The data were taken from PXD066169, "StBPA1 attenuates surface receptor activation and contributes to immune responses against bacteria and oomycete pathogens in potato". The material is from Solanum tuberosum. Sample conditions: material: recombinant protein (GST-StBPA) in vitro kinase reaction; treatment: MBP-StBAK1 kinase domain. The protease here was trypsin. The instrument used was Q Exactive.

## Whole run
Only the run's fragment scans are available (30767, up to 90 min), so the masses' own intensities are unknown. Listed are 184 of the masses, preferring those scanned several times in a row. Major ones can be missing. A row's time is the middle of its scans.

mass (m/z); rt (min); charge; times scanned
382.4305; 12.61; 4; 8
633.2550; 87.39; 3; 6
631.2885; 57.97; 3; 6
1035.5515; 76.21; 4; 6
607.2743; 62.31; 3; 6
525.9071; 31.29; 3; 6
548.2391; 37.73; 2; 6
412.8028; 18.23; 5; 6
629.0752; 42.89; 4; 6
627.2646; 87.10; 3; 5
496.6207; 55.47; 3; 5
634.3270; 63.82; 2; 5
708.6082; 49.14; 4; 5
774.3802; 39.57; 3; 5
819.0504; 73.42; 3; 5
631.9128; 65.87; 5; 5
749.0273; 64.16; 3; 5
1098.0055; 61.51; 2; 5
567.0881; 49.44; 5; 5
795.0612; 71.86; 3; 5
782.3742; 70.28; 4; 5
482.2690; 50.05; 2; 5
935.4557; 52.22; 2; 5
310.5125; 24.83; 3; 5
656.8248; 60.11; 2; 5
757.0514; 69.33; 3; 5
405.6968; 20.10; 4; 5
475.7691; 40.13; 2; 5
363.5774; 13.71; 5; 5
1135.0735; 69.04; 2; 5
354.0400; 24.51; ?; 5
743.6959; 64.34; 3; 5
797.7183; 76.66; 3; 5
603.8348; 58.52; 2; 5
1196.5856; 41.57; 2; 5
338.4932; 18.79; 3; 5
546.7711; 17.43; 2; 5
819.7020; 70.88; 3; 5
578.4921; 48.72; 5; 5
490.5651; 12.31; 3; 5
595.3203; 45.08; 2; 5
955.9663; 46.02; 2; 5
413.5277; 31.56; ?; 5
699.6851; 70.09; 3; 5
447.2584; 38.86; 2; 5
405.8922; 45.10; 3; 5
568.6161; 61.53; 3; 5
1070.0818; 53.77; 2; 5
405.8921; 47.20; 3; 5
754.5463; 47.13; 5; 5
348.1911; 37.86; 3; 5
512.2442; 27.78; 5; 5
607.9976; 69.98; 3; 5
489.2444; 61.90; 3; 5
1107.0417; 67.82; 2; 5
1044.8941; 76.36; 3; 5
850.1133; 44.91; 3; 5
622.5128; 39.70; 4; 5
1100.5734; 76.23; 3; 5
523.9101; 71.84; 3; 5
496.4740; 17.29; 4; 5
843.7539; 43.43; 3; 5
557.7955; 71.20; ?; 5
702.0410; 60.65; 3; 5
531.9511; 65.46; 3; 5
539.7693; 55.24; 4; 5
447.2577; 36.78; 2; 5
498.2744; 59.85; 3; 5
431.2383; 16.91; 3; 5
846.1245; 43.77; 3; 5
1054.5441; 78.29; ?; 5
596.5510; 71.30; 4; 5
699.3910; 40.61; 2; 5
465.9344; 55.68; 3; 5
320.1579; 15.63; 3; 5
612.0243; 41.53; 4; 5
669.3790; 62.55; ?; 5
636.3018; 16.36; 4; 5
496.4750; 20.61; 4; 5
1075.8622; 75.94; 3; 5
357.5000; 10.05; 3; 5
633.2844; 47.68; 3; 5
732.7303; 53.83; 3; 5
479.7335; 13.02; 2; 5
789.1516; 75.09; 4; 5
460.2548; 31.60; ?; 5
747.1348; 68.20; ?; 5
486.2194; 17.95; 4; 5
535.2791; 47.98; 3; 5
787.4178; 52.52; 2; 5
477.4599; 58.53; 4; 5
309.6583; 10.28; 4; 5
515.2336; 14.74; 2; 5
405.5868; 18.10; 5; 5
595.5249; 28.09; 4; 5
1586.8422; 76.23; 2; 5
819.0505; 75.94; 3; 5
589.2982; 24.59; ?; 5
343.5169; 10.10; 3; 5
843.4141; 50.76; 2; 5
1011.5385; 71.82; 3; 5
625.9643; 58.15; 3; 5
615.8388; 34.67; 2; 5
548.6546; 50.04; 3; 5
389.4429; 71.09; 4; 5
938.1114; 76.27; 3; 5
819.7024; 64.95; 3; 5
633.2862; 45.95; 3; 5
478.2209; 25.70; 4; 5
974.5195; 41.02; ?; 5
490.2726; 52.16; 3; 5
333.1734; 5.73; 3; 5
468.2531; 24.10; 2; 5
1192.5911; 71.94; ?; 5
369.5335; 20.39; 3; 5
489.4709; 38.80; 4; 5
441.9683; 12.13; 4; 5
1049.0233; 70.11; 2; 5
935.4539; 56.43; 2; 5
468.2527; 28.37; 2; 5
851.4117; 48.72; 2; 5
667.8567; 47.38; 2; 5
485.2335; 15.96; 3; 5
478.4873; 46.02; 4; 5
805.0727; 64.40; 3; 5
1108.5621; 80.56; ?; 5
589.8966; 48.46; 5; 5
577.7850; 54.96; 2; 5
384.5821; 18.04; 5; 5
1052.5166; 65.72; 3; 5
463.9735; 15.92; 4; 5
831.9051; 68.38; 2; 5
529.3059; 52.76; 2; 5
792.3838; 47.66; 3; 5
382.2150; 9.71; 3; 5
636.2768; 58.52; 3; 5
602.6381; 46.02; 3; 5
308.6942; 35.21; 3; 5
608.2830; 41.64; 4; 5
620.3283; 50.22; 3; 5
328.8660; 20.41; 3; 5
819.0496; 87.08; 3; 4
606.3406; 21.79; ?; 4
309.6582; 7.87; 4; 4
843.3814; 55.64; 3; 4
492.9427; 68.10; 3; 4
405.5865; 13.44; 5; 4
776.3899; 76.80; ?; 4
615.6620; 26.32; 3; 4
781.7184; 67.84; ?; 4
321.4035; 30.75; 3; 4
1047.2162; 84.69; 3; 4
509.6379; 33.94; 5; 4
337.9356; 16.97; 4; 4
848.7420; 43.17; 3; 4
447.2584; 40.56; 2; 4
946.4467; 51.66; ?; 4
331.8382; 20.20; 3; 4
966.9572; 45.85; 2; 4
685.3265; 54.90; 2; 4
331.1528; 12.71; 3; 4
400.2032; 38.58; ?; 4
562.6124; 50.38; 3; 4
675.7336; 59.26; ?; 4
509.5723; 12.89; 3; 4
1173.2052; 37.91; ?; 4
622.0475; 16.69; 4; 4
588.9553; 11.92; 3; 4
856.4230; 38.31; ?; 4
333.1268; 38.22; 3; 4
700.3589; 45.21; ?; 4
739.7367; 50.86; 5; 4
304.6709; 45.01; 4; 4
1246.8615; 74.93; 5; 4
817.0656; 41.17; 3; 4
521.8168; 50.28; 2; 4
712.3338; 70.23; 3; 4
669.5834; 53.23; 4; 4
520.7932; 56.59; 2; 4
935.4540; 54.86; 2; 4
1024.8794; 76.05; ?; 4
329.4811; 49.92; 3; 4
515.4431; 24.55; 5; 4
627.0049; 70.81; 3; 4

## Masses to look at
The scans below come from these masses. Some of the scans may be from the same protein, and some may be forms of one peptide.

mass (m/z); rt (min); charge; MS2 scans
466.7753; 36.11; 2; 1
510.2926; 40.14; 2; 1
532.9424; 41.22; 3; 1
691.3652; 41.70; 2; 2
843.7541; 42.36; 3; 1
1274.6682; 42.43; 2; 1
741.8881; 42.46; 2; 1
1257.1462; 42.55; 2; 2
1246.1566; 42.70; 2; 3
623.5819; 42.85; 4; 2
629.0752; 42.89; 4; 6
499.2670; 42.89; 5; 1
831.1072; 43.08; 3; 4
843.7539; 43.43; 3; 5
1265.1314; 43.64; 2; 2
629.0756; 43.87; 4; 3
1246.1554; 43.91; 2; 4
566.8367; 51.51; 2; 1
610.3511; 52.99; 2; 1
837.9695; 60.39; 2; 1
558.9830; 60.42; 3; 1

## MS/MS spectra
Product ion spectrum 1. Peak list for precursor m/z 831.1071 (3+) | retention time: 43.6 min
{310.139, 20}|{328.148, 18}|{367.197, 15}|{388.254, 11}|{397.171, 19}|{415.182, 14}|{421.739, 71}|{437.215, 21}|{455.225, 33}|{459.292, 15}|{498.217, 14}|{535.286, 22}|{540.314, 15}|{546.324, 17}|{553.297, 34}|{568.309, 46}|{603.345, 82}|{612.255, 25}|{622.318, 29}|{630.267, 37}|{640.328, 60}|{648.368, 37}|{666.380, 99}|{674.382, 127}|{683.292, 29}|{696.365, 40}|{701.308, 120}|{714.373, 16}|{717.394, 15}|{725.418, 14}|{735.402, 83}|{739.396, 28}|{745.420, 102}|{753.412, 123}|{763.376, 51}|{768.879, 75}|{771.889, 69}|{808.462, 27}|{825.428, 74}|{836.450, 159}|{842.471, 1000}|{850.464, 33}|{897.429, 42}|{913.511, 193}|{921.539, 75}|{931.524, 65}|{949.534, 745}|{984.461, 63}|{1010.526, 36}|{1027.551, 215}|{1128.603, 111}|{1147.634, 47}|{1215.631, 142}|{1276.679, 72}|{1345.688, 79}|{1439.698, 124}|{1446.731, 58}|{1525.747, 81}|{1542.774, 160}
What it could be:
#1 LPPTASVSPVPTESTNAPAAGSAIQK (99%)
Marked peaks: y3 = 388.254 | y4 = 459.292 | y5 = 546.324 | y6 = 603.345 | y7 = 674.382 | y8 = 745.420 | y9 = 842.471 | y9 2+ = 421.739 | y10 = 913.511 | y11 = 1027.551 | y12 = 1128.603 | y13 = 1215.631 | y16 = 1542.774 | y16 2+ = 771.889 | b7 = 666.380 | b8 = 753.412 | b9 = 850.464 | b10 = 949.534 | b12 = 1147.634 | b13 = 1276.679 | y11-NH3 = 1010.526 | y16-NH3 = 1525.747 | y16-NH3 2+ = 763.376 | b7-H2O = 648.368 | b8-H2O = 735.402 | b10-H2O = 931.524 | b14-H2O = 1345.688 | a8 = 725.418 | a10 = 921.539 | precursor-NH3 3+ = 825.428 | internal PTE-H2O = 310.139 | internal PTE = 328.148 | internal PPTA = 367.197 | internal PTES = 415.182 | internal PAAGSA = 455.225 | internal PPTASV = 553.297

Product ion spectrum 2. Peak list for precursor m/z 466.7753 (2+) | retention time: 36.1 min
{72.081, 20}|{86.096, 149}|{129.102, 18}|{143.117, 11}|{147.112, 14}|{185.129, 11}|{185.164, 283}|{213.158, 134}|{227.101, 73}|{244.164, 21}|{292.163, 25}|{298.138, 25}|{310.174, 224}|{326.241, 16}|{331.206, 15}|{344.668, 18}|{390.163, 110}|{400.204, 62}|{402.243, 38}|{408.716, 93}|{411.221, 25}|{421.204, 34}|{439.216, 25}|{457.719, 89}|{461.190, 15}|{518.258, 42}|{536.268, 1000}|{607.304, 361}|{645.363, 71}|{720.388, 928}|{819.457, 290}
What it could be:
#1 IVLAPEYK (99%)
Marked peaks: y1 = 147.112 | y2 = 310.174 | y3 = 439.216 | y4 = 536.268 | y5 = 607.304 | y6 = 720.388 | y7 = 819.457 | b2 = 213.158 | b3 = 326.241 | y1-H2O = 129.102 | y2-H2O = 292.163 | y3-H2O = 421.204 | y4-H2O = 518.258 | a2 = 185.164 | internal LA = 185.129 | internal PE = 227.101 | internal APE = 298.138 | internal PEY = 390.163 | internal LAPE = 411.221 | V immonium = 72.081 | L/I immonium = 86.096

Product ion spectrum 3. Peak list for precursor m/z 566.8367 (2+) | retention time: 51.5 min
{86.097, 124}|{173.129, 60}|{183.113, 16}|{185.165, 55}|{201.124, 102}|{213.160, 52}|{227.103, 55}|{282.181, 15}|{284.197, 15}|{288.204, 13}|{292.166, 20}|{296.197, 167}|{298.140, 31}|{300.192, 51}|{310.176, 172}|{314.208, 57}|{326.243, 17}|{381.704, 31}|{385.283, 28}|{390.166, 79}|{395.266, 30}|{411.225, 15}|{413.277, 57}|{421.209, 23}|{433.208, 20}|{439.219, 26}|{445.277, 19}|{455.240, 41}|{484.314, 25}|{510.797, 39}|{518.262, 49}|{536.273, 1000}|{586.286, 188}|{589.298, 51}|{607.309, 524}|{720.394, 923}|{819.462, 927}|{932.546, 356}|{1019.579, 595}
Relative to scan 2, this peptide measures about 200.12 Da heavier. Shared peaks include scan 2's y2, y3, y4, y5, y6 and y7. Shifted by that mass: scan 2's b2 to 413.277 (b4 here).
What it could be:
#1 ISIVLAPEYK (99%)
Marked peaks: y2 = 310.176 | y3 = 439.219 | y4 = 536.273 | y5 = 607.309 | y6 = 720.394 | y7 = 819.462 | y8 = 932.546 | y9 = 1019.579 | b2 = 201.124 | b3 = 314.208 | b4 = 413.277 | y2-H2O = 292.166 | y3-H2O = 421.209 | y4-H2O = 518.262 | y5-H2O = 589.298 | b2-H2O = 183.113 | b3-H2O = 296.197 | b4-H2O = 395.266 | a2 = 173.129 | a4 = 385.283 | internal IV-CO = 185.165 | internal IV = 213.160 | internal PE = 227.103 | internal LAP = 282.181 | internal VLA = 284.197 | internal APE = 298.140 | internal SIV = 300.192 | internal IVL = 326.243 | internal PEY = 390.166 | internal LAPE = 411.225 | L/I immonium = 86.097

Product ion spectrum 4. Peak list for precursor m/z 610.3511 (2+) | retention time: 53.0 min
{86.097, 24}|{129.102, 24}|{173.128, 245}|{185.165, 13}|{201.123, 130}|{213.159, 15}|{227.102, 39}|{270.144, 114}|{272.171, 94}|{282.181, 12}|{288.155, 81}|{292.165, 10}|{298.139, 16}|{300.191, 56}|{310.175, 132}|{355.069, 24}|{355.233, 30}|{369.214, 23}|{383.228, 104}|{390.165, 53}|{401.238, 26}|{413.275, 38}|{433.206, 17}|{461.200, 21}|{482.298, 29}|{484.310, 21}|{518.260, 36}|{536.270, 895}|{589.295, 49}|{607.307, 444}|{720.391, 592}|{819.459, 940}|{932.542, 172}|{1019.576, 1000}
Compared with scan 3, this peptide measures about 87.03 Da heavier. Recurring here: that scan's y2, y4, y5, y6, y7, y8 and y9. Moved by the same mass: that scan's b2 to 288.155 (b3 here), b3 to 401.238 (b4 here).
What it could be:
#1 SISIVLAPEYK (99%)
Marked peaks: y2 = 310.175 | y4 = 536.270 | y5 = 607.307 | y6 = 720.391 | y7 = 819.459 | y8 = 932.542 | y9 = 1019.576 | b2 = 201.123 | b3 = 288.155 | b4 = 401.238 | y1-H2O = 129.102 | y2-H2O = 292.165 | y4-H2O = 518.260 | y5-H2O = 589.295 | b3-H2O = 270.144 | b4-H2O = 383.228 | b5-H2O = 482.298 | a2 = 173.128 | internal IV-CO = 185.165 | internal IV = 213.159 | internal PE = 227.102 | internal LAP = 282.181 | internal APE = 298.139 | internal SIV = 300.191 | internal PEY = 390.165 | internal ISIV = 413.275 | internal APEY = 461.200 | L/I immonium = 86.097

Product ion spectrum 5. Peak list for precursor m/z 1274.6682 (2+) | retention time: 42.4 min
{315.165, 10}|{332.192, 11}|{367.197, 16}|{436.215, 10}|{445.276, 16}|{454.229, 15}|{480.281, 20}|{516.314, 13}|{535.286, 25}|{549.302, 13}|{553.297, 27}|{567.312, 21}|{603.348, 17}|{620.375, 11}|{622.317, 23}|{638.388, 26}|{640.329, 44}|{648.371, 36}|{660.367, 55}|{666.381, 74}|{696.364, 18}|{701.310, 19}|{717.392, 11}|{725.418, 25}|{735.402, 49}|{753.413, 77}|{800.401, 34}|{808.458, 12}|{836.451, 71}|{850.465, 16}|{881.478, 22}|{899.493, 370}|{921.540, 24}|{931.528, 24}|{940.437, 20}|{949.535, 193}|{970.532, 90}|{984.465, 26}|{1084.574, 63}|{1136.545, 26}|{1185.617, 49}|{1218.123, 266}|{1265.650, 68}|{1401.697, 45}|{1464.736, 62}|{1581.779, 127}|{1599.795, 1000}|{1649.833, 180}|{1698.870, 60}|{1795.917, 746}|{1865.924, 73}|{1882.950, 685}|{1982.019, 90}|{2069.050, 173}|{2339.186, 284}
What it could be: none found

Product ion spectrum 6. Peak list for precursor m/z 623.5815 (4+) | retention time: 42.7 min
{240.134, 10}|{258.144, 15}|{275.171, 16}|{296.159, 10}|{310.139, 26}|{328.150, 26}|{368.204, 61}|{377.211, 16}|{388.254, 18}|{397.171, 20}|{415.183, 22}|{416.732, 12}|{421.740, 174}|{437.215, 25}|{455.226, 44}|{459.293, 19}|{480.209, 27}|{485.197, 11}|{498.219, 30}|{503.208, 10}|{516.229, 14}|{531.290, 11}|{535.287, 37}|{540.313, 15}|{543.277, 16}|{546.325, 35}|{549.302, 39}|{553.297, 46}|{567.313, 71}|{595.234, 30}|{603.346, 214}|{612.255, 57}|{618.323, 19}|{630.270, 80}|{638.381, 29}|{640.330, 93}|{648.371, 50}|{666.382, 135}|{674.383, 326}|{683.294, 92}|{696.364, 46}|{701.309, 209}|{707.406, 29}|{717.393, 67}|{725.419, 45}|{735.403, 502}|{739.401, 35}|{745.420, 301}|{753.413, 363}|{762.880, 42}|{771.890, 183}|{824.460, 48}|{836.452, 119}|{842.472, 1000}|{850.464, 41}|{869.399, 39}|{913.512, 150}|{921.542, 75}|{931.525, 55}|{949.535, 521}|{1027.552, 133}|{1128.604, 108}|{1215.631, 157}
Same neutral mass as scan 1, at another charge. Shared peaks include that scan's y8, y9, y9 2+, y10, y11, y12, y13 and y16 2+.
What it could be:
#1 LPPTASVSPVPTESTNAPAAGSAIQK (98%)
Marked peaks: y2 = 275.171 | y3 = 388.254 | y4 = 459.293 | y5 = 546.325 | y6 = 603.346 | y7 = 674.383 | y8 = 745.420 | y9 = 842.472 | y9 2+ = 421.740 | y10 = 913.512 | y11 = 1027.552 | y12 = 1128.604 | y13 = 1215.631 | y16 2+ = 771.890 | b6 = 567.313 | b7 = 666.382 | b8 = 753.413 | b9 = 850.464 | b10 = 949.535 | y2-NH3 = 258.144 | y9-H2O = 824.460 | y16-H2O 2+ = 762.880 | b6-H2O = 549.302 | b7-H2O = 648.371 | b8-H2O = 735.403 | b10-H2O = 931.525 | a8 = 725.419 | a10 = 921.542 | internal APA = 240.134 | internal PPT = 296.159 | internal PTE-H2O = 310.139 | internal PTE = 328.150 | internal PTES = 415.183 | internal PAAGSA = 455.226 | internal PTEST = 516.229 | internal PTASVS = 543.277 | internal PPTASV = 553.297 | internal PTESTN = 630.270

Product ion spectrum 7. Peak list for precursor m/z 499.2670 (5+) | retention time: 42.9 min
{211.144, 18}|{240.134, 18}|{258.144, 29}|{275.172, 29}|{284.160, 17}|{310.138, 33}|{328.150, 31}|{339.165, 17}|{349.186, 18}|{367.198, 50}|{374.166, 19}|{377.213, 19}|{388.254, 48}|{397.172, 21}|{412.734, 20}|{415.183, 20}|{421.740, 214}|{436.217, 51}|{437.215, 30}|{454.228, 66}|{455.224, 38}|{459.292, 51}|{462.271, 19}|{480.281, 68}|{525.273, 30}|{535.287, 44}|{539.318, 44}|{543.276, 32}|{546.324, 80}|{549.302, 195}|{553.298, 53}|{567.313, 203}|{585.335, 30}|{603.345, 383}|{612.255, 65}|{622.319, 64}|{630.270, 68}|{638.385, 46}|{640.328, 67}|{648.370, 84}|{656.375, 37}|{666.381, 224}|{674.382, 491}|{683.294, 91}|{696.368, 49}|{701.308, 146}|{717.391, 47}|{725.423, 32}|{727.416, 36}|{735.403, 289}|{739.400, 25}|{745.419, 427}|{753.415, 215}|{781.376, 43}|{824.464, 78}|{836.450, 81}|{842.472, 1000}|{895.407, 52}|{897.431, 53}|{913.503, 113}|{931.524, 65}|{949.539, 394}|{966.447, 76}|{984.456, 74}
What it could be:
#1 LPPTASVSPVPTESTNAPAAGSAIQK at M+1 (99%)
Marked peaks: y2 = 275.172 | y3 = 388.254 | y4 = 459.292 | y5 = 546.324 | y6 = 603.345 | y7 = 674.382 | y8 = 745.419 | y9 = 842.472 | y9 2+ = 421.740 | y10 = 913.503 | b2 = 211.144 | b5 = 480.281 | b6 = 567.313 | b7 = 666.381 | b8 = 753.415 | b10 = 949.539 | y2-NH3 = 258.144 | y6-H2O = 585.335 | y7-H2O = 656.375 | y8-H2O = 727.416 | y9-H2O = 824.464 | y9-H2O 2+ = 412.734 | b5-H2O = 462.271 | b6-H2O = 549.302 | b7-H2O = 648.370 | b8-H2O = 735.403 | b10-H2O = 931.524 | a6 = 539.318 | a7 = 638.385 | a8 = 725.423 | internal APA = 240.134 | internal VSP = 284.160 | internal PTE-H2O = 310.138 | internal PTE = 328.150 | internal PPTA = 367.198 | internal STNA = 374.166 | internal PTES = 415.183 | internal PPTAS = 454.228 | internal PAAGSA = 455.224 | internal PTASVS = 543.276 | internal PPTASV = 553.298 | internal PTESTN = 630.270

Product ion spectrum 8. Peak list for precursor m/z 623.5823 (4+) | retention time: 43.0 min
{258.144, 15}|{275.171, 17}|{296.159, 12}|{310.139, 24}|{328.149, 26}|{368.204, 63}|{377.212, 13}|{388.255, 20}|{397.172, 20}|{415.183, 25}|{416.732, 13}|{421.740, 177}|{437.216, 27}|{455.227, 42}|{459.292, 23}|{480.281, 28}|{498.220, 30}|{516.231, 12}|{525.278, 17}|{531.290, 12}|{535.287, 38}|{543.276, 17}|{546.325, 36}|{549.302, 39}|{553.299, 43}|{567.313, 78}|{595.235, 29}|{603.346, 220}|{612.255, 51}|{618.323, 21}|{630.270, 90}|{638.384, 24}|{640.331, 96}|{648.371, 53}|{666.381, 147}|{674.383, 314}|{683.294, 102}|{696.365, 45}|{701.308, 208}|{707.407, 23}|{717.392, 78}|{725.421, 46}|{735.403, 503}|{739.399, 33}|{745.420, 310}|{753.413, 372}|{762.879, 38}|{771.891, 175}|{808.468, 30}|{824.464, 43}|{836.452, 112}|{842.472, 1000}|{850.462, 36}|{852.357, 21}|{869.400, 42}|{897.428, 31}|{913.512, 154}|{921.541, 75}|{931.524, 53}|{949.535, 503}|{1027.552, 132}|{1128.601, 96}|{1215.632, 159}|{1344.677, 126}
Same neutral mass as scan 1, in a different charge state. Shared peaks include scan 1's y8, y9, y9 2+, y10, y11, y12, y13 and y16 2+.
What it could be:
#1 LPPTASVSPVPTESTNAPAAGSAIQK (99%)
Marked peaks: y2 = 275.171 | y3 = 388.255 | y4 = 459.292 | y5 = 546.325 | y6 = 603.346 | y7 = 674.383 | y8 = 745.420 | y9 = 842.472 | y9 2+ = 421.740 | y10 = 913.512 | y11 = 1027.552 | y12 = 1128.601 | y13 = 1215.632 | y14 = 1344.677 | y16 2+ = 771.891 | b5 = 480.281 | b6 = 567.313 | b7 = 666.381 | b8 = 753.413 | b9 = 850.462 | b10 = 949.535 | y2-NH3 = 258.144 | y9-H2O = 824.464 | y16-H2O 2+ = 762.879 | b6-H2O = 549.302 | b7-H2O = 648.371 | b8-H2O = 735.403 | b10-H2O = 931.524 | a7 = 638.384 | a8 = 725.421 | a10 = 921.541 | internal PPT = 296.159 | internal PTE-H2O = 310.139 | internal PTE = 328.149 | internal PTES = 415.183 | internal PAAGSA = 455.227 | internal PTEST = 516.231 | internal PTASVS = 543.276 | internal PPTASV = 553.299 | internal PTESTN = 630.270

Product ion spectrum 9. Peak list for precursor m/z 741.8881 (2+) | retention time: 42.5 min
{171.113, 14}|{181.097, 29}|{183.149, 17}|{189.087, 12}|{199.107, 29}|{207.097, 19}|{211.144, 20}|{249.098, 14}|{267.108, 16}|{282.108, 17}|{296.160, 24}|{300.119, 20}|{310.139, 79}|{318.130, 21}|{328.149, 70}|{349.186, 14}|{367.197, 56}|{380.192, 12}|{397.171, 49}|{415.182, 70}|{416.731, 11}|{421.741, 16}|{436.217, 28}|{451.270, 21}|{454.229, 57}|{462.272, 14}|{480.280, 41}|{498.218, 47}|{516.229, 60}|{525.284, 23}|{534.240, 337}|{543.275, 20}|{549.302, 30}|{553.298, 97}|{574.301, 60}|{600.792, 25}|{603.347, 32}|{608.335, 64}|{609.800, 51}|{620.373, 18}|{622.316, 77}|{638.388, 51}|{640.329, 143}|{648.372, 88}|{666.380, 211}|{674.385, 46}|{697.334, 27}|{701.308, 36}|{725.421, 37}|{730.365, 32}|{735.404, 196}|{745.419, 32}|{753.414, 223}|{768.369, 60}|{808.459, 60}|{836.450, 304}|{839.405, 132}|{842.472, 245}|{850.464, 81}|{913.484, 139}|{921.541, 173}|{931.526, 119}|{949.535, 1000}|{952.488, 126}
Relative to scan 6, this peptide measures about 1008.54 Da lighter. Recurring here: scan 6's b7, b8, b9 and b10. Moved by the same mass: that scan's y13 to 207.097 (y2 here).
What it could be:
#1 LPPTASVSPVPTEST (99%)
Marked peaks: y2 = 207.097 | y5 = 534.240 | y7 = 730.365 | b2 = 211.144 | b5 = 480.280 | b7 = 666.380 | b8 = 753.414 | b9 = 850.464 | b10 = 949.535 | y2-H2O = 189.087 | y3-H2O = 318.130 | y5-H2O = 516.229 | b5-H2O = 462.272 | b6-H2O = 549.302 | b7-H2O = 648.372 | b8-H2O = 735.404 | b10-H2O = 931.526 | a2 = 183.149 | a7 = 638.388 | a8 = 725.421 | a10 = 921.541 | internal PT-CO = 171.113 | internal PT-H2O = 181.097 | internal PT = 199.107 | internal PPT = 296.160 | internal PTE-H2O = 310.139 | internal PTE = 328.149 | internal PPTA = 367.197 | internal PTES = 415.182 | internal PPTAS = 454.229 | internal PTASVS = 543.275 | internal PPTASV = 553.298

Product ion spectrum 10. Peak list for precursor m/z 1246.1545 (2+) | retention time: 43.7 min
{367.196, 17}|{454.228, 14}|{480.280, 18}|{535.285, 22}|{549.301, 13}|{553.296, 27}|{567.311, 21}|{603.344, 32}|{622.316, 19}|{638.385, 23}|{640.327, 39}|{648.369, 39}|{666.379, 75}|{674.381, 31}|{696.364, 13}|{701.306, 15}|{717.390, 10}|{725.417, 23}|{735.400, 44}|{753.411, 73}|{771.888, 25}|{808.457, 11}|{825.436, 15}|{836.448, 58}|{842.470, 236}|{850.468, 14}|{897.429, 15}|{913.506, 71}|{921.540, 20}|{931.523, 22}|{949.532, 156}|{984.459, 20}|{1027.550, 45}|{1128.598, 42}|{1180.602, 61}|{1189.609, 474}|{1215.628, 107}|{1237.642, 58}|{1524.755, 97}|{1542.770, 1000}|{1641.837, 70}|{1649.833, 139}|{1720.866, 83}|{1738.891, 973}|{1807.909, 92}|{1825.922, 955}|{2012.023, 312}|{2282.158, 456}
Same neutral mass as scan 6, at another charge. The peaks in common include that scan's y6, y7, y9, y10, y11, y12, y13 and y16 2+.
What it could be:
#1 LPPTASVSPVPTESTNAPAAGSAIQK (99%)
Marked peaks: y6 = 603.344 | y7 = 674.381 | y9 = 842.470 | y10 = 913.506 | y11 = 1027.550 | y12 = 1128.598 | y13 = 1215.628 | y16 = 1542.770 | y16 2+ = 771.888 | y17 = 1641.837 | y18 = 1738.891 | y19 = 1825.922 | y21 = 2012.023 | y25 2+ = 1189.609 | b5 = 480.280 | b6 = 567.311 | b7 = 666.379 | b8 = 753.411 | b9 = 850.468 | b10 = 949.532 | b17 = 1649.833 | y9-NH3 = 825.436 | y16-H2O = 1524.755 | y18-H2O = 1720.866 | y19-H2O = 1807.909 | y25-H2O 2+ = 1180.602 | b6-H2O = 549.301 | b7-H2O = 648.369 | b8-H2O = 735.400 | b10-H2O = 931.523 | a7 = 638.385 | a8 = 725.417 | a10 = 921.540 | precursor-NH3 2+ = 1237.642 | internal PPTA = 367.196 | internal PPTAS = 454.228 | internal PPTASV = 553.296

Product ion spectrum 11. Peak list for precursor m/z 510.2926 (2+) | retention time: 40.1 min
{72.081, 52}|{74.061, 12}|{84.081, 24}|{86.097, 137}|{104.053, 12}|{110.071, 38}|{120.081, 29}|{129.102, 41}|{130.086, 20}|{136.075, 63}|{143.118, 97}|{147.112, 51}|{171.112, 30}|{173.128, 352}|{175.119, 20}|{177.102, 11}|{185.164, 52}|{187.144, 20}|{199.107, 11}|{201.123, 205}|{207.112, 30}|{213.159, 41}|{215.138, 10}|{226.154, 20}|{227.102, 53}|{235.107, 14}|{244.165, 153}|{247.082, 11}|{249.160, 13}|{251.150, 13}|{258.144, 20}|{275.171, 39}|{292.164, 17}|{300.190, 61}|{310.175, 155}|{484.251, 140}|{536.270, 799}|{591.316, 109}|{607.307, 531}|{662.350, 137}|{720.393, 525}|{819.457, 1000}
Against scan 2, the neutral mass is about 87.03 Da heavier. Shared peaks include that scan's y1, y2, y4, y5, y6 and y7. Shifted by that mass: that scan's b2 to 300.190 (b3 here).
What it could be:
#1 SIVLAPEYK (99%)
Marked peaks: y1 = 147.112 | y2 = 310.175 | y4 = 536.270 | y5 = 607.307 | y6 = 720.393 | y7 = 819.457 | b2 = 201.123 | b3 = 300.190 | y1-H2O = 129.102 | y1-NH3 = 130.086 | y2-H2O = 292.164 | a2 = 173.128 | internal IV-CO = 185.164 | internal PE-CO = 199.107 | internal IV = 213.159 | internal PE = 227.102 | V immonium = 72.081 | K-NH3 immonium = 84.081 | L/I immonium = 86.097 | Y immonium = 136.075

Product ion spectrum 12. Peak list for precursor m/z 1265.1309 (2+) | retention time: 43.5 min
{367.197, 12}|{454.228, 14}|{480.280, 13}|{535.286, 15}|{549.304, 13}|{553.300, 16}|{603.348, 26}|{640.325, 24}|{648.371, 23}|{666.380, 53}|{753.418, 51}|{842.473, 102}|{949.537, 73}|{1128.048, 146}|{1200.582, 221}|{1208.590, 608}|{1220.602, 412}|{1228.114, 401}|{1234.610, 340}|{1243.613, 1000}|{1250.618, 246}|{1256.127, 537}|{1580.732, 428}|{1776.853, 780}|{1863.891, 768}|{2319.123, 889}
What it could be:
#1 LPPTASVSPVPTESTNAPAAGSAIQK + a calcium ion in place of two protons (+37.947 Da) (site open) (40%)
Marked peaks: y6 = 603.348 | y9 = 842.473 | y16 = 1580.732 | y18 = 1776.853 | y19 = 1863.891 | y24 = 2319.123 | y25 2+ = 1208.590 | b5 = 480.280 | b7 = 666.380 | b8 = 753.418 | b10 = 949.537 | b6-H2O = 549.304 | b7-H2O = 648.371 | precursor-H2O 2+ = 1256.127 | internal PPTA = 367.197 | internal PPTAS = 454.228 | internal PPTASV = 553.300

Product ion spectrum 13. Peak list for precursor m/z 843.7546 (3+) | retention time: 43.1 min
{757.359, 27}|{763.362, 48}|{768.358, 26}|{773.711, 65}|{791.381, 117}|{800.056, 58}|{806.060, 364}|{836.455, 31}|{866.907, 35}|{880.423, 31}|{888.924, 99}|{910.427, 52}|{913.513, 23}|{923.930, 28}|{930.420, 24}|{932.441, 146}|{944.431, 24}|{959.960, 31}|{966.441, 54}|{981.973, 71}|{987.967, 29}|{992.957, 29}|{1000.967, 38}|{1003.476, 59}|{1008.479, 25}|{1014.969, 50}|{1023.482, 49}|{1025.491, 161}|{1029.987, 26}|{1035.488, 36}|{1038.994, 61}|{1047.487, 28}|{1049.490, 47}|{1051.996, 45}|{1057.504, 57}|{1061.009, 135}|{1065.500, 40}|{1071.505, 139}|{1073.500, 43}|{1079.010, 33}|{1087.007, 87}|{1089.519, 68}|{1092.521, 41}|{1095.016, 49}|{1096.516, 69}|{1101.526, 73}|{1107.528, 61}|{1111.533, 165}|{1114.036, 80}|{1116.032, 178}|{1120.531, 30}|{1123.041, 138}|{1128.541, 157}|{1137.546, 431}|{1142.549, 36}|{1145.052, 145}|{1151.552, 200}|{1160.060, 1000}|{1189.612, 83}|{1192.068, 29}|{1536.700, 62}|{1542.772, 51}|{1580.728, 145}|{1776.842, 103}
What it could be:
#1 LPPTASVSPVPTESTNAPAAGSAIQK with a calcium ion in place of two protons (+37.947 Da) (unlocalised) (40%)
Marked peaks: y10 = 913.513 | y16 = 1580.728 | y18 = 1776.842 | y18 2+ = 888.924 | y19 2+ = 932.441 | y20 2+ = 981.973 | y21 2+ = 1025.491 | y22 2+ = 1061.009 | y23 2+ = 1111.533 | y24 2+ = 1160.060 | y24 3+ = 773.711 | y25 3+ = 806.060 | y19-NH3 2+ = 923.930 | y22-H2O 2+ = 1051.996 | y24-NH3 2+ = 1151.552

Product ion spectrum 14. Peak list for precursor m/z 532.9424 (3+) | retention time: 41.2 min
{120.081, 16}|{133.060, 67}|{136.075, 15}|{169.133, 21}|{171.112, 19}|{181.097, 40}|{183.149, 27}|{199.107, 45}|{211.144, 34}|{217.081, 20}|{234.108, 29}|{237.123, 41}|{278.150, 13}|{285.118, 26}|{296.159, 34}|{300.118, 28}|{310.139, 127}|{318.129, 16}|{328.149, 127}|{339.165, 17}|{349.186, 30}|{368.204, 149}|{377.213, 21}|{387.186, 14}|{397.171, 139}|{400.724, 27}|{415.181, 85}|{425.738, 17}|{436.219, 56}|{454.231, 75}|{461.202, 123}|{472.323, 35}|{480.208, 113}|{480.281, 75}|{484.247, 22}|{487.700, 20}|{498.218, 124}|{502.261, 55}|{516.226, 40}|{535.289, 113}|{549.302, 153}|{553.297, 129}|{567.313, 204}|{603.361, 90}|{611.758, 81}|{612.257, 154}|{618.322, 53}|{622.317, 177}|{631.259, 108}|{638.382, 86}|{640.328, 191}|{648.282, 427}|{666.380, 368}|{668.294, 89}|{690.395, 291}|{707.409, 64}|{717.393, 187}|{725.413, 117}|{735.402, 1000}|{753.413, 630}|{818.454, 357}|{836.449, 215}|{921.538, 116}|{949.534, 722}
Against scan 9, the neutral mass is about 114.04 Da heavier. Shared peaks include that scan's b2, b5, b7, b8 and b10. Shifted by that mass: scan 9's y5 to 648.282 (y6 here).
What it could be:
#1 LPPTASVSPVPTESTN (99%)
Marked peaks: y1 = 133.060 | y2 = 234.108 | y6 = 648.282 | b2 = 211.144 | b5 = 480.281 | b6 = 567.313 | b7 = 666.380 | b8 = 753.413 | b10 = 949.534 | y2-NH3 = 217.081 | y6-NH3 = 631.259 | b6-H2O = 549.302 | b8-H2O = 735.402 | a2 = 183.149 | a7 = 638.382 | a8 = 725.413 | a10 = 921.538 | internal PT-CO = 171.112 | internal PT-H2O = 181.097 | internal PT = 199.107 | internal PPT-H2O = 278.150 | internal PPT = 296.159 | internal TES-H2O = 300.118 | internal PTE-H2O = 310.139 | internal TES = 318.129 | internal PTE = 328.149 | internal PTES = 415.181 | internal PPTAS = 454.231 | internal PTEST = 516.226 | internal PPTASV = 553.297

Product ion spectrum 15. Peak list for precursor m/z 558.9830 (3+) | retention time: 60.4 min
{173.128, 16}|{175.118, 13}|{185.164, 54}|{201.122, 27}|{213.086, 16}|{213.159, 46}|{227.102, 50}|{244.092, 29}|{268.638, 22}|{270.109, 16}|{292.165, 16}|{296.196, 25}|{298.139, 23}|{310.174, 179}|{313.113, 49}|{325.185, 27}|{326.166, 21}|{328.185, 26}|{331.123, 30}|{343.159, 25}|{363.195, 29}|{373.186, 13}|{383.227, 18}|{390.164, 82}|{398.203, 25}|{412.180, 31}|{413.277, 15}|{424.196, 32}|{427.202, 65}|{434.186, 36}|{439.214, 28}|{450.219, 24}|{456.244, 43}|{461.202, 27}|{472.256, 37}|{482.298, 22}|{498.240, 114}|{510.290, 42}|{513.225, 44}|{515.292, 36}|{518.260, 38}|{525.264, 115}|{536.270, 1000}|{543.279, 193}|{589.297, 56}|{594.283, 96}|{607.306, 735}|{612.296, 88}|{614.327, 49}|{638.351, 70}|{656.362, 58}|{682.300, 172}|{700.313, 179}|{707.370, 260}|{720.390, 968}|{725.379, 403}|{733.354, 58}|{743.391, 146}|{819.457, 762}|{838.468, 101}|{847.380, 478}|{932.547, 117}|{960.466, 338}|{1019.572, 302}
Relative to scan 4, the neutral mass is about 455.24 Da heavier. The peaks in common include that scan's y2, y4, y5, y6, y7, y8 and y9. Moved by the same mass: that scan's b2 to 656.362 (b6 here), b3 to 743.391 (b7 here).
What it could be:
#1 IVDQSISIVLAPEYK (99%)
Marked peaks: y2 = 310.174 | y3 = 439.214 | y4 = 536.270 | y4 2+ = 268.638 | y5 = 607.306 | y6 = 720.390 | y7 = 819.457 | y8 = 932.547 | y9 = 1019.572 | y9 2+ = 510.290 | b2 = 213.159 | b3 = 328.185 | b4 = 456.244 | b5 = 543.279 | b6 = 656.362 | b7 = 743.391 | y2-H2O = 292.165 | y4-H2O = 518.260 | y5-H2O = 589.297 | b5-H2O = 525.264 | b6-H2O = 638.351 | b7-H2O = 725.379 | b8-H2O = 838.468 | a2 = 185.164 | internal SI-CO = 173.128 | internal SI = 201.122 | internal PE = 227.102 | internal DQ = 244.092 | internal APE = 298.139 | internal DQS-H2O = 313.113 | internal DQS = 331.123 | internal VDQ = 343.159 | internal PEY = 390.164 | internal ISIV = 413.277 | internal APEY = 461.202

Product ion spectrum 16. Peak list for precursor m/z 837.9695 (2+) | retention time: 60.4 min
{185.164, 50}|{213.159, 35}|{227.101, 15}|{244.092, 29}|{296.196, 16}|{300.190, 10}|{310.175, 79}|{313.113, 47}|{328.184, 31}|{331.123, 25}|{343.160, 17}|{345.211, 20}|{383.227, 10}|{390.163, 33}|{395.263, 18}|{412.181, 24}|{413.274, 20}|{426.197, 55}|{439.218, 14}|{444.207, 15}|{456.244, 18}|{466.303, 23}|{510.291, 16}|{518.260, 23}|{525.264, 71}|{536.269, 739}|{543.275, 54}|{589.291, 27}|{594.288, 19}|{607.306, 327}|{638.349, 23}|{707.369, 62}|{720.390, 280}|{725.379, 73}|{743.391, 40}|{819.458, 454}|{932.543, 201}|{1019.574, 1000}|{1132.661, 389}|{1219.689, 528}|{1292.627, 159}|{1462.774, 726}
Same neutral mass as scan 15, at another charge and at about the same time. Recurring here: that scan's y3, y4, y5, y6, y7, y8, y9 and y9 2+.
What it could be:
#1 IVDQSISIVLAPEYK (99%)
Marked peaks: y2 = 310.175 | y3 = 439.218 | y4 = 536.269 | y5 = 607.306 | y6 = 720.390 | y7 = 819.458 | y8 = 932.543 | y9 = 1019.574 | y9 2+ = 510.291 | y10 = 1132.661 | y11 = 1219.689 | y13 = 1462.774 | b2 = 213.159 | b3 = 328.184 | b4 = 456.244 | b5 = 543.275 | b7 = 743.391 | y4-H2O = 518.260 | y5-H2O = 589.291 | b5-H2O = 525.264 | b6-H2O = 638.349 | b7-H2O = 725.379 | a2 = 185.164 | a3 = 300.190 | internal PE = 227.101 | internal DQ = 244.092 | internal DQS-H2O = 313.113 | internal DQS = 331.123 | internal VDQ = 343.160 | internal PEY = 390.163 | internal ISIV = 413.274 | internal DQSI = 444.207

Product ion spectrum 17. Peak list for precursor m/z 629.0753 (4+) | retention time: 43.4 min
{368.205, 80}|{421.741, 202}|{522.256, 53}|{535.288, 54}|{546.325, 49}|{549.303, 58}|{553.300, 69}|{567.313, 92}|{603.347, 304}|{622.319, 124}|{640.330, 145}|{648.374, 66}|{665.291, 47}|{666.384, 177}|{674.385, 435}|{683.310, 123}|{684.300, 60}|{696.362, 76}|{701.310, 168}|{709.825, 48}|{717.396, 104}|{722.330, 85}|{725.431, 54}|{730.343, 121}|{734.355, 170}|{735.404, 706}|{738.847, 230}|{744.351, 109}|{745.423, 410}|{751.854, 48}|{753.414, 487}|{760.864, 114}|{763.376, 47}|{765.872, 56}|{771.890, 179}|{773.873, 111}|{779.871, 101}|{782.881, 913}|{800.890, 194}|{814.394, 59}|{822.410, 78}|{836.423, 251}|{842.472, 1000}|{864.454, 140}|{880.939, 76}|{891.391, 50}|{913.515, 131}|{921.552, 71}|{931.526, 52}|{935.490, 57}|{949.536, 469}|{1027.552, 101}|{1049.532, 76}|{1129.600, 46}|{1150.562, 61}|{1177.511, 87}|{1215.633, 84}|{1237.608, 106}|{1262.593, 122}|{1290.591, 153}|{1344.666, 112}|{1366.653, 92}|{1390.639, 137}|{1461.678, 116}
Relative to scan 8, this peptide measures about 21.97 Da heavier. The peaks in common include scan 8's y6, y7, y8, y9, y9 2+, y10, y11 and y13. Moved by the same mass, divided by the ion's charge: that scan's y14 to 1366.653, y16 2+ to 782.881.
What it could be:
#1 LPPTASVSPVPTESTNAPAAGSAIQK plus a sodium ion in place of a proton (+21.982 Da), site not determined (90%)
Marked peaks: y5 = 546.325 | y6 = 603.347 | y7 = 674.385 | y8 = 745.423 | y9 = 842.472 | y9 2+ = 421.741 | y10 = 913.515 | y11 = 1027.552 | y13 = 1215.633 | y14 = 1366.653 | y15 2+ = 734.355 | y16 2+ = 782.881 | y18 2+ = 880.939 | b6 = 567.313 | b7 = 666.384 | b8 = 753.414 | b10 = 949.536 | y16-H2O 2+ = 773.873 | b6-H2O = 549.303 | b7-H2O = 648.374 | b8-H2O = 735.404 | b10-H2O = 931.526 | internal PPTASV = 553.300

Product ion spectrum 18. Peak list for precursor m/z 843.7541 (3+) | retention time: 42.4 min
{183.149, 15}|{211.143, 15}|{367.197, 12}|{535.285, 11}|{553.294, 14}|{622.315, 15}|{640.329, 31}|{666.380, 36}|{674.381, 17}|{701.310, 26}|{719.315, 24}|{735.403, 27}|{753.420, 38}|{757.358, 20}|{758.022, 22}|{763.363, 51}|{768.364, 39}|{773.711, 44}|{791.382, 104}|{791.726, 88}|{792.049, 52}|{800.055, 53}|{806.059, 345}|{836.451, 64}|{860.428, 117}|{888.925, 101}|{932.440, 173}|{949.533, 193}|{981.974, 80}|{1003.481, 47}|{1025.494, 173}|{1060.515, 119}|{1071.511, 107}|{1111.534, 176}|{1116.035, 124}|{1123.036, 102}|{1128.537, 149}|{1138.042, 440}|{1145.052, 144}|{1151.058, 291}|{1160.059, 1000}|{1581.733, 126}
What it could be:
#1 LPPTASVSPVPTESTNAPAAGSAIQK, carrying a calcium ion in place of two protons (+37.947 Da) at an undetermined site (40%)
Marked peaks: y7 = 674.381 | y18 2+ = 888.925 | y19 2+ = 932.440 | y20 2+ = 981.974 | y21 2+ = 1025.494 | y23 2+ = 1111.534 | y24 2+ = 1160.059 | y24 3+ = 773.711 | y25 3+ = 806.059 | b2 = 211.143 | b7 = 666.380 | b8 = 753.420 | b10 = 949.533 | y24-H2O 2+ = 1151.058 | b8-H2O = 735.403 | a2 = 183.149 | internal PPTA = 367.197 | internal PPTASV = 553.294

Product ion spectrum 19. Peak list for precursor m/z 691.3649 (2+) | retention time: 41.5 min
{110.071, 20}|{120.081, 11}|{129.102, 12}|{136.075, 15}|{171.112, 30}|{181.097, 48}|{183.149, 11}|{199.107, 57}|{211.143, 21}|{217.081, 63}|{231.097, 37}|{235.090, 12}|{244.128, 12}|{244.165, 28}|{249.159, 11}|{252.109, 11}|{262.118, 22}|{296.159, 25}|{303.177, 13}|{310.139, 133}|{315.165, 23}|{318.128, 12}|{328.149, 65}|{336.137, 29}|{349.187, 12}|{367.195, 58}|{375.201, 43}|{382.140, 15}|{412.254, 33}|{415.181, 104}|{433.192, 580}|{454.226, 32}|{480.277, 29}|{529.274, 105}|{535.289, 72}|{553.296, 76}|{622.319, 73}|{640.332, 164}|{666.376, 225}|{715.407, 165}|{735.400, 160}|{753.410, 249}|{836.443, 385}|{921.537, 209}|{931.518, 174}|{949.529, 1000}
Relative to scan 9, the neutral mass is about 101.05 Da lighter. The peaks in common include that scan's b2, b5, b7, b8 and b10. Moved by the same mass: that scan's y5 to 433.192 (y4 here).
What it could be:
#1 LPPTASVSPVPTES (99%)
Marked peaks: y2 = 235.090 | y3 = 336.137 | y4 = 433.192 | b2 = 211.143 | b5 = 480.277 | b7 = 666.376 | b8 = 753.410 | b10 = 949.529 | y2-H2O = 217.081 | y3-H2O = 318.128 | y4-H2O = 415.181 | b8-H2O = 735.400 | b10-H2O = 931.518 | a2 = 183.149 | a10 = 921.537 | internal PT-CO = 171.112 | internal PT-H2O = 181.097 | internal PT = 199.107 | internal TE = 231.097 | internal PPT = 296.159 | internal PTE-H2O = 310.139 | internal PTE = 328.149 | internal PPTA = 367.195 | internal PPTAS = 454.226 | internal PPTASV = 553.296

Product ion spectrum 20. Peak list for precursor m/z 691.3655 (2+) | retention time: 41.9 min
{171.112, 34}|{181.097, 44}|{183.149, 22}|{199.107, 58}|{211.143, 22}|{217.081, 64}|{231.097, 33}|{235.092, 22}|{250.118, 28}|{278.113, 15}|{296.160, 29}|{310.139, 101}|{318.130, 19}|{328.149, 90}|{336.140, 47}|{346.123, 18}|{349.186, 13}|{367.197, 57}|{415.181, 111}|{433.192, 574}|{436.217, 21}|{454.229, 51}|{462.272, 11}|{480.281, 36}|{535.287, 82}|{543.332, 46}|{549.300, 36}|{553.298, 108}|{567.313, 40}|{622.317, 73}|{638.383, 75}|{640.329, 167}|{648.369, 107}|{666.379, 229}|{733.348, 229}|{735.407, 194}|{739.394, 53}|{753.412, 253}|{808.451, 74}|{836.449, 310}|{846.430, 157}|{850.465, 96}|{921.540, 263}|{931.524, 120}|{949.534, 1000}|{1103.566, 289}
Same precursor as scan 19 and at about the same time. The peaks in common include that scan's b2, b5, b7, b8, b10, y2, y3 and y4.
What it could be:
#1 LPPTASVSPVPTES (99%)
Marked peaks: y2 = 235.092 | y3 = 336.140 | y4 = 433.192 | b2 = 211.143 | b5 = 480.281 | b6 = 567.313 | b7 = 666.379 | b8 = 753.412 | b9 = 850.465 | b10 = 949.534 | y2-H2O = 217.081 | y3-H2O = 318.130 | y4-H2O = 415.181 | b5-H2O = 462.272 | b6-H2O = 549.300 | b7-H2O = 648.369 | b8-H2O = 735.407 | b10-H2O = 931.524 | a2 = 183.149 | a7 = 638.383 | a10 = 921.540 | internal PT-CO = 171.112 | internal PT-H2O = 181.097 | internal PT = 199.107 | internal TE = 231.097 | internal PPT = 296.160 | internal PTE-H2O = 310.139 | internal PTE = 328.149 | internal PPTA = 367.197 | internal PPTAS = 454.229 | internal PPTASV = 553.298

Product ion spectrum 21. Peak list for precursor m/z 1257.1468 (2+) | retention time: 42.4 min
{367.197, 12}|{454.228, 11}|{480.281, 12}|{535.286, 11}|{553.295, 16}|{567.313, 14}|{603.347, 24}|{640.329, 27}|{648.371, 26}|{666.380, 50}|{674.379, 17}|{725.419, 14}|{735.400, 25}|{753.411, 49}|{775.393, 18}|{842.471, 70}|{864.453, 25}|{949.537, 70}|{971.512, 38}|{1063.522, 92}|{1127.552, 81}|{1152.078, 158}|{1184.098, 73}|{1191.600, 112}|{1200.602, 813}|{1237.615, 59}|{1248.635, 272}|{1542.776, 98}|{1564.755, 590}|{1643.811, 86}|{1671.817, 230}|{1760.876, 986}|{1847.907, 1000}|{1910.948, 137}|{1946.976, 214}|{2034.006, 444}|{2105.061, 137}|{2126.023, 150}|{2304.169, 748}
What it could be:
#1 LPPTASVSPVPTESTNAPAAGSAIQK with a sodium ion in place of a proton (+21.982 Da); the site is not settled (40%)
Marked peaks: y6 = 603.347 | y7 = 674.379 | y9 = 842.471 | y16 = 1564.755 | y18 = 1760.876 | y19 = 1847.907 | y20 = 1946.976 | y21 = 2034.006 | y22 = 2105.061 | y24 2+ = 1152.078 | y25 2+ = 1200.602 | b5 = 480.281 | b6 = 567.313 | b7 = 666.380 | b8 = 753.411 | b10 = 949.537 | b17 = 1671.817 | b20 = 1910.948 | b23 = 2126.023 | y25-H2O 2+ = 1191.600 | b7-H2O = 648.371 | b8-H2O = 735.400 | a8 = 725.419 | precursor-NH3 2+ = 1248.635 | internal PPTA = 367.197 | internal PPTAS = 454.228 | internal PPTASV = 553.295

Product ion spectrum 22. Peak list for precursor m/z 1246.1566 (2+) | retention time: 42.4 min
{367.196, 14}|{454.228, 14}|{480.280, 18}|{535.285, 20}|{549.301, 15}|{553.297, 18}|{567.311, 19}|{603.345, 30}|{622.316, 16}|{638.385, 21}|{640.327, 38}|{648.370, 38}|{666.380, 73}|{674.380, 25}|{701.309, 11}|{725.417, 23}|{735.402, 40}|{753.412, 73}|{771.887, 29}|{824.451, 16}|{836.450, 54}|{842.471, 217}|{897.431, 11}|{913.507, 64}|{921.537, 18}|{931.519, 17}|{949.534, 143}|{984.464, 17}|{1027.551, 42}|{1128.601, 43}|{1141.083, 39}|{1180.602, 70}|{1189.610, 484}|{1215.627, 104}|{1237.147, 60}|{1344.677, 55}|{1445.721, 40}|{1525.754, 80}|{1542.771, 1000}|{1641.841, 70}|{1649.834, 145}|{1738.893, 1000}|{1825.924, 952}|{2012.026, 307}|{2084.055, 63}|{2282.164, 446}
The same neutral mass as scan 1, in a different charge state. The peaks in common include that scan's y7, y9, y10, y11, y12, y13, y16 and y16 2+.
What it could be:
#1 LPPTASVSPVPTESTNAPAAGSAIQK (99%)
Marked peaks: y6 = 603.345 | y7 = 674.380 | y9 = 842.471 | y10 = 913.507 | y11 = 1027.551 | y12 = 1128.601 | y13 = 1215.627 | y14 = 1344.677 | y15 = 1445.721 | y16 = 1542.771 | y16 2+ = 771.887 | y17 = 1641.841 | y18 = 1738.893 | y19 = 1825.924 | y21 = 2012.026 | y24 2+ = 1141.083 | y25 2+ = 1189.610 | b5 = 480.280 | b6 = 567.311 | b7 = 666.380 | b8 = 753.412 | b10 = 949.534 | b17 = 1649.834 | y16-NH3 = 1525.754 | y25-H2O 2+ = 1180.602 | b6-H2O = 549.301 | b7-H2O = 648.370 | b8-H2O = 735.402 | b10-H2O = 931.519 | a7 = 638.385 | a8 = 725.417 | a10 = 921.537 | precursor-H2O 2+ = 1237.147 | internal PPTA = 367.196 | internal PPTAS = 454.228 | internal PPTASV = 553.297

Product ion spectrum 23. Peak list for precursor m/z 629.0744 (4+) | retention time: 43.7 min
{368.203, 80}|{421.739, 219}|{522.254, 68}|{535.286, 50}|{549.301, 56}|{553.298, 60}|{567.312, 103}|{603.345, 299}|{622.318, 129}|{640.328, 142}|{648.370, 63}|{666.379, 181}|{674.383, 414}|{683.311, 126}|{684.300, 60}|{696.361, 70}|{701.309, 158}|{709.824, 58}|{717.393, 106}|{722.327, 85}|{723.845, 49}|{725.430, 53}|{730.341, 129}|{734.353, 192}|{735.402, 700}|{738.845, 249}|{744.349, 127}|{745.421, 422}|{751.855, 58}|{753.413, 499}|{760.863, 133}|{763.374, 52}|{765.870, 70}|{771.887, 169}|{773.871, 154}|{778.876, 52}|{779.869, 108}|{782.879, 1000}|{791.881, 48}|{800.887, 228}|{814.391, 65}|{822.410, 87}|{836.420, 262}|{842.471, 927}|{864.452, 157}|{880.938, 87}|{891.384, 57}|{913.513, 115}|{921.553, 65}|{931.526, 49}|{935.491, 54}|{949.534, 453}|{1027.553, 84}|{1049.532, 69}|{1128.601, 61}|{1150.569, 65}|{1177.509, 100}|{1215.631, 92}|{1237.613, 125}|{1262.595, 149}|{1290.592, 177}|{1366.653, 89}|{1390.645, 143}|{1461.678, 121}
Same precursor as scan 17 and at about the same time. The peaks in common include scan 17's y9 2+, y10, y11, y13, y14, y15 2+, y16 2+ and y18 2+.
What it could be:
#1 LPPTASVSPVPTESTNAPAAGSAIQK + a sodium ion in place of a proton (+21.982 Da) (site open) (90%)
Marked peaks: y6 = 603.345 | y7 = 674.383 | y8 = 745.421 | y9 = 842.471 | y9 2+ = 421.739 | y10 = 913.513 | y11 = 1027.553 | y12 = 1128.601 | y13 = 1215.631 | y14 = 1366.653 | y15 2+ = 734.353 | y16 2+ = 782.879 | y18 2+ = 880.938 | b6 = 567.312 | b7 = 666.379 | b8 = 753.413 | b10 = 949.534 | y16-H2O 2+ = 773.871 | b6-H2O = 549.301 | b7-H2O = 648.370 | b8-H2O = 735.402 | b10-H2O = 931.526 | internal PPTASV = 553.298

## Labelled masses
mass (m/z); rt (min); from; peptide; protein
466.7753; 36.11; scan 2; IVLAPEYK; Nucleic acid binding protein (M1CKN2)
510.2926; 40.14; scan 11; SIVLAPEYK; Nucleic acid binding protein (M1CKN2)
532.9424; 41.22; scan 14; LPPTASVSPVPTESTN; Nucleic acid binding protein (M1CKN2)
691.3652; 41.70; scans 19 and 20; LPPTASVSPVPTES; Nucleic acid binding protein (M1CKN2)
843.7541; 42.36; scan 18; LPPTASVSPVPTESTNAPAAGSAIQK and a calcium ion in place of two protons (+37.947 Da), position not fixed by the fragments (only a guess); Nucleic acid binding protein (M1CKN2), if the peptide is right
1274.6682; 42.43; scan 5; not assigned; -
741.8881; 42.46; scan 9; LPPTASVSPVPTEST; Nucleic acid binding protein (M1CKN2)
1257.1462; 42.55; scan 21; LPPTASVSPVPTESTNAPAAGSAIQK plus a sodium ion in place of a proton (+21.982 Da), site not determined (only a guess); Nucleic acid binding protein (M1CKN2), if the peptide is right
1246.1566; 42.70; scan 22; LPPTASVSPVPTESTNAPAAGSAIQK; Nucleic acid binding protein (M1CKN2)
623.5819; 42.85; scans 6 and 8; LPPTASVSPVPTESTNAPAAGSAIQK; Nucleic acid binding protein (M1CKN2)
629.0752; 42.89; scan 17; LPPTASVSPVPTESTNAPAAGSAIQK with a sodium ion in place of a proton (+21.982 Da) (unlocalised); Nucleic acid binding protein (M1CKN2)
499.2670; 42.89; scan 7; LPPTASVSPVPTESTNAPAAGSAIQK at M+1; Nucleic acid binding protein (M1CKN2)
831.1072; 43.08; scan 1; LPPTASVSPVPTESTNAPAAGSAIQK; Nucleic acid binding protein (M1CKN2)
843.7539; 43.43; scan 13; LPPTASVSPVPTESTNAPAAGSAIQK + a calcium ion in place of two protons (+37.947 Da) (site open) (only a guess); Nucleic acid binding protein (M1CKN2), if the peptide is right
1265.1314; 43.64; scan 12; LPPTASVSPVPTESTNAPAAGSAIQK with a calcium ion in place of two protons (+37.947 Da) (unlocalised) (only a guess); Nucleic acid binding protein (M1CKN2), if the peptide is right
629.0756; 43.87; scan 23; LPPTASVSPVPTESTNAPAAGSAIQK, carrying a sodium ion in place of a proton (+21.982 Da) at an undetermined site; Nucleic acid binding protein (M1CKN2)
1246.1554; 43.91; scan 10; LPPTASVSPVPTESTNAPAAGSAIQK; Nucleic acid binding protein (M1CKN2)
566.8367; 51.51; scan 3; ISIVLAPEYK; Nucleic acid binding protein (M1CKN2)
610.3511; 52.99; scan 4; SISIVLAPEYK; Nucleic acid binding protein (M1CKN2)
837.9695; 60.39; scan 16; IVDQSISIVLAPEYK; Nucleic acid binding protein (M1CKN2)
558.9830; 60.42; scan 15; IVDQSISIVLAPEYK; Nucleic acid binding protein (M1CKN2)

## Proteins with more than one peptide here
- Scans 1, 2, 3, 4, 6, 7, 8, 9, 10, 11, 14, 15, 16, 17, 19, 20, 22 and 23: 9 peptides of Nucleic acid binding protein (LOC102601596, M1CKN2). These scans cover residues 66-106 of its 340 residues. Scans 12, 13, 18 and 21 may belong here too.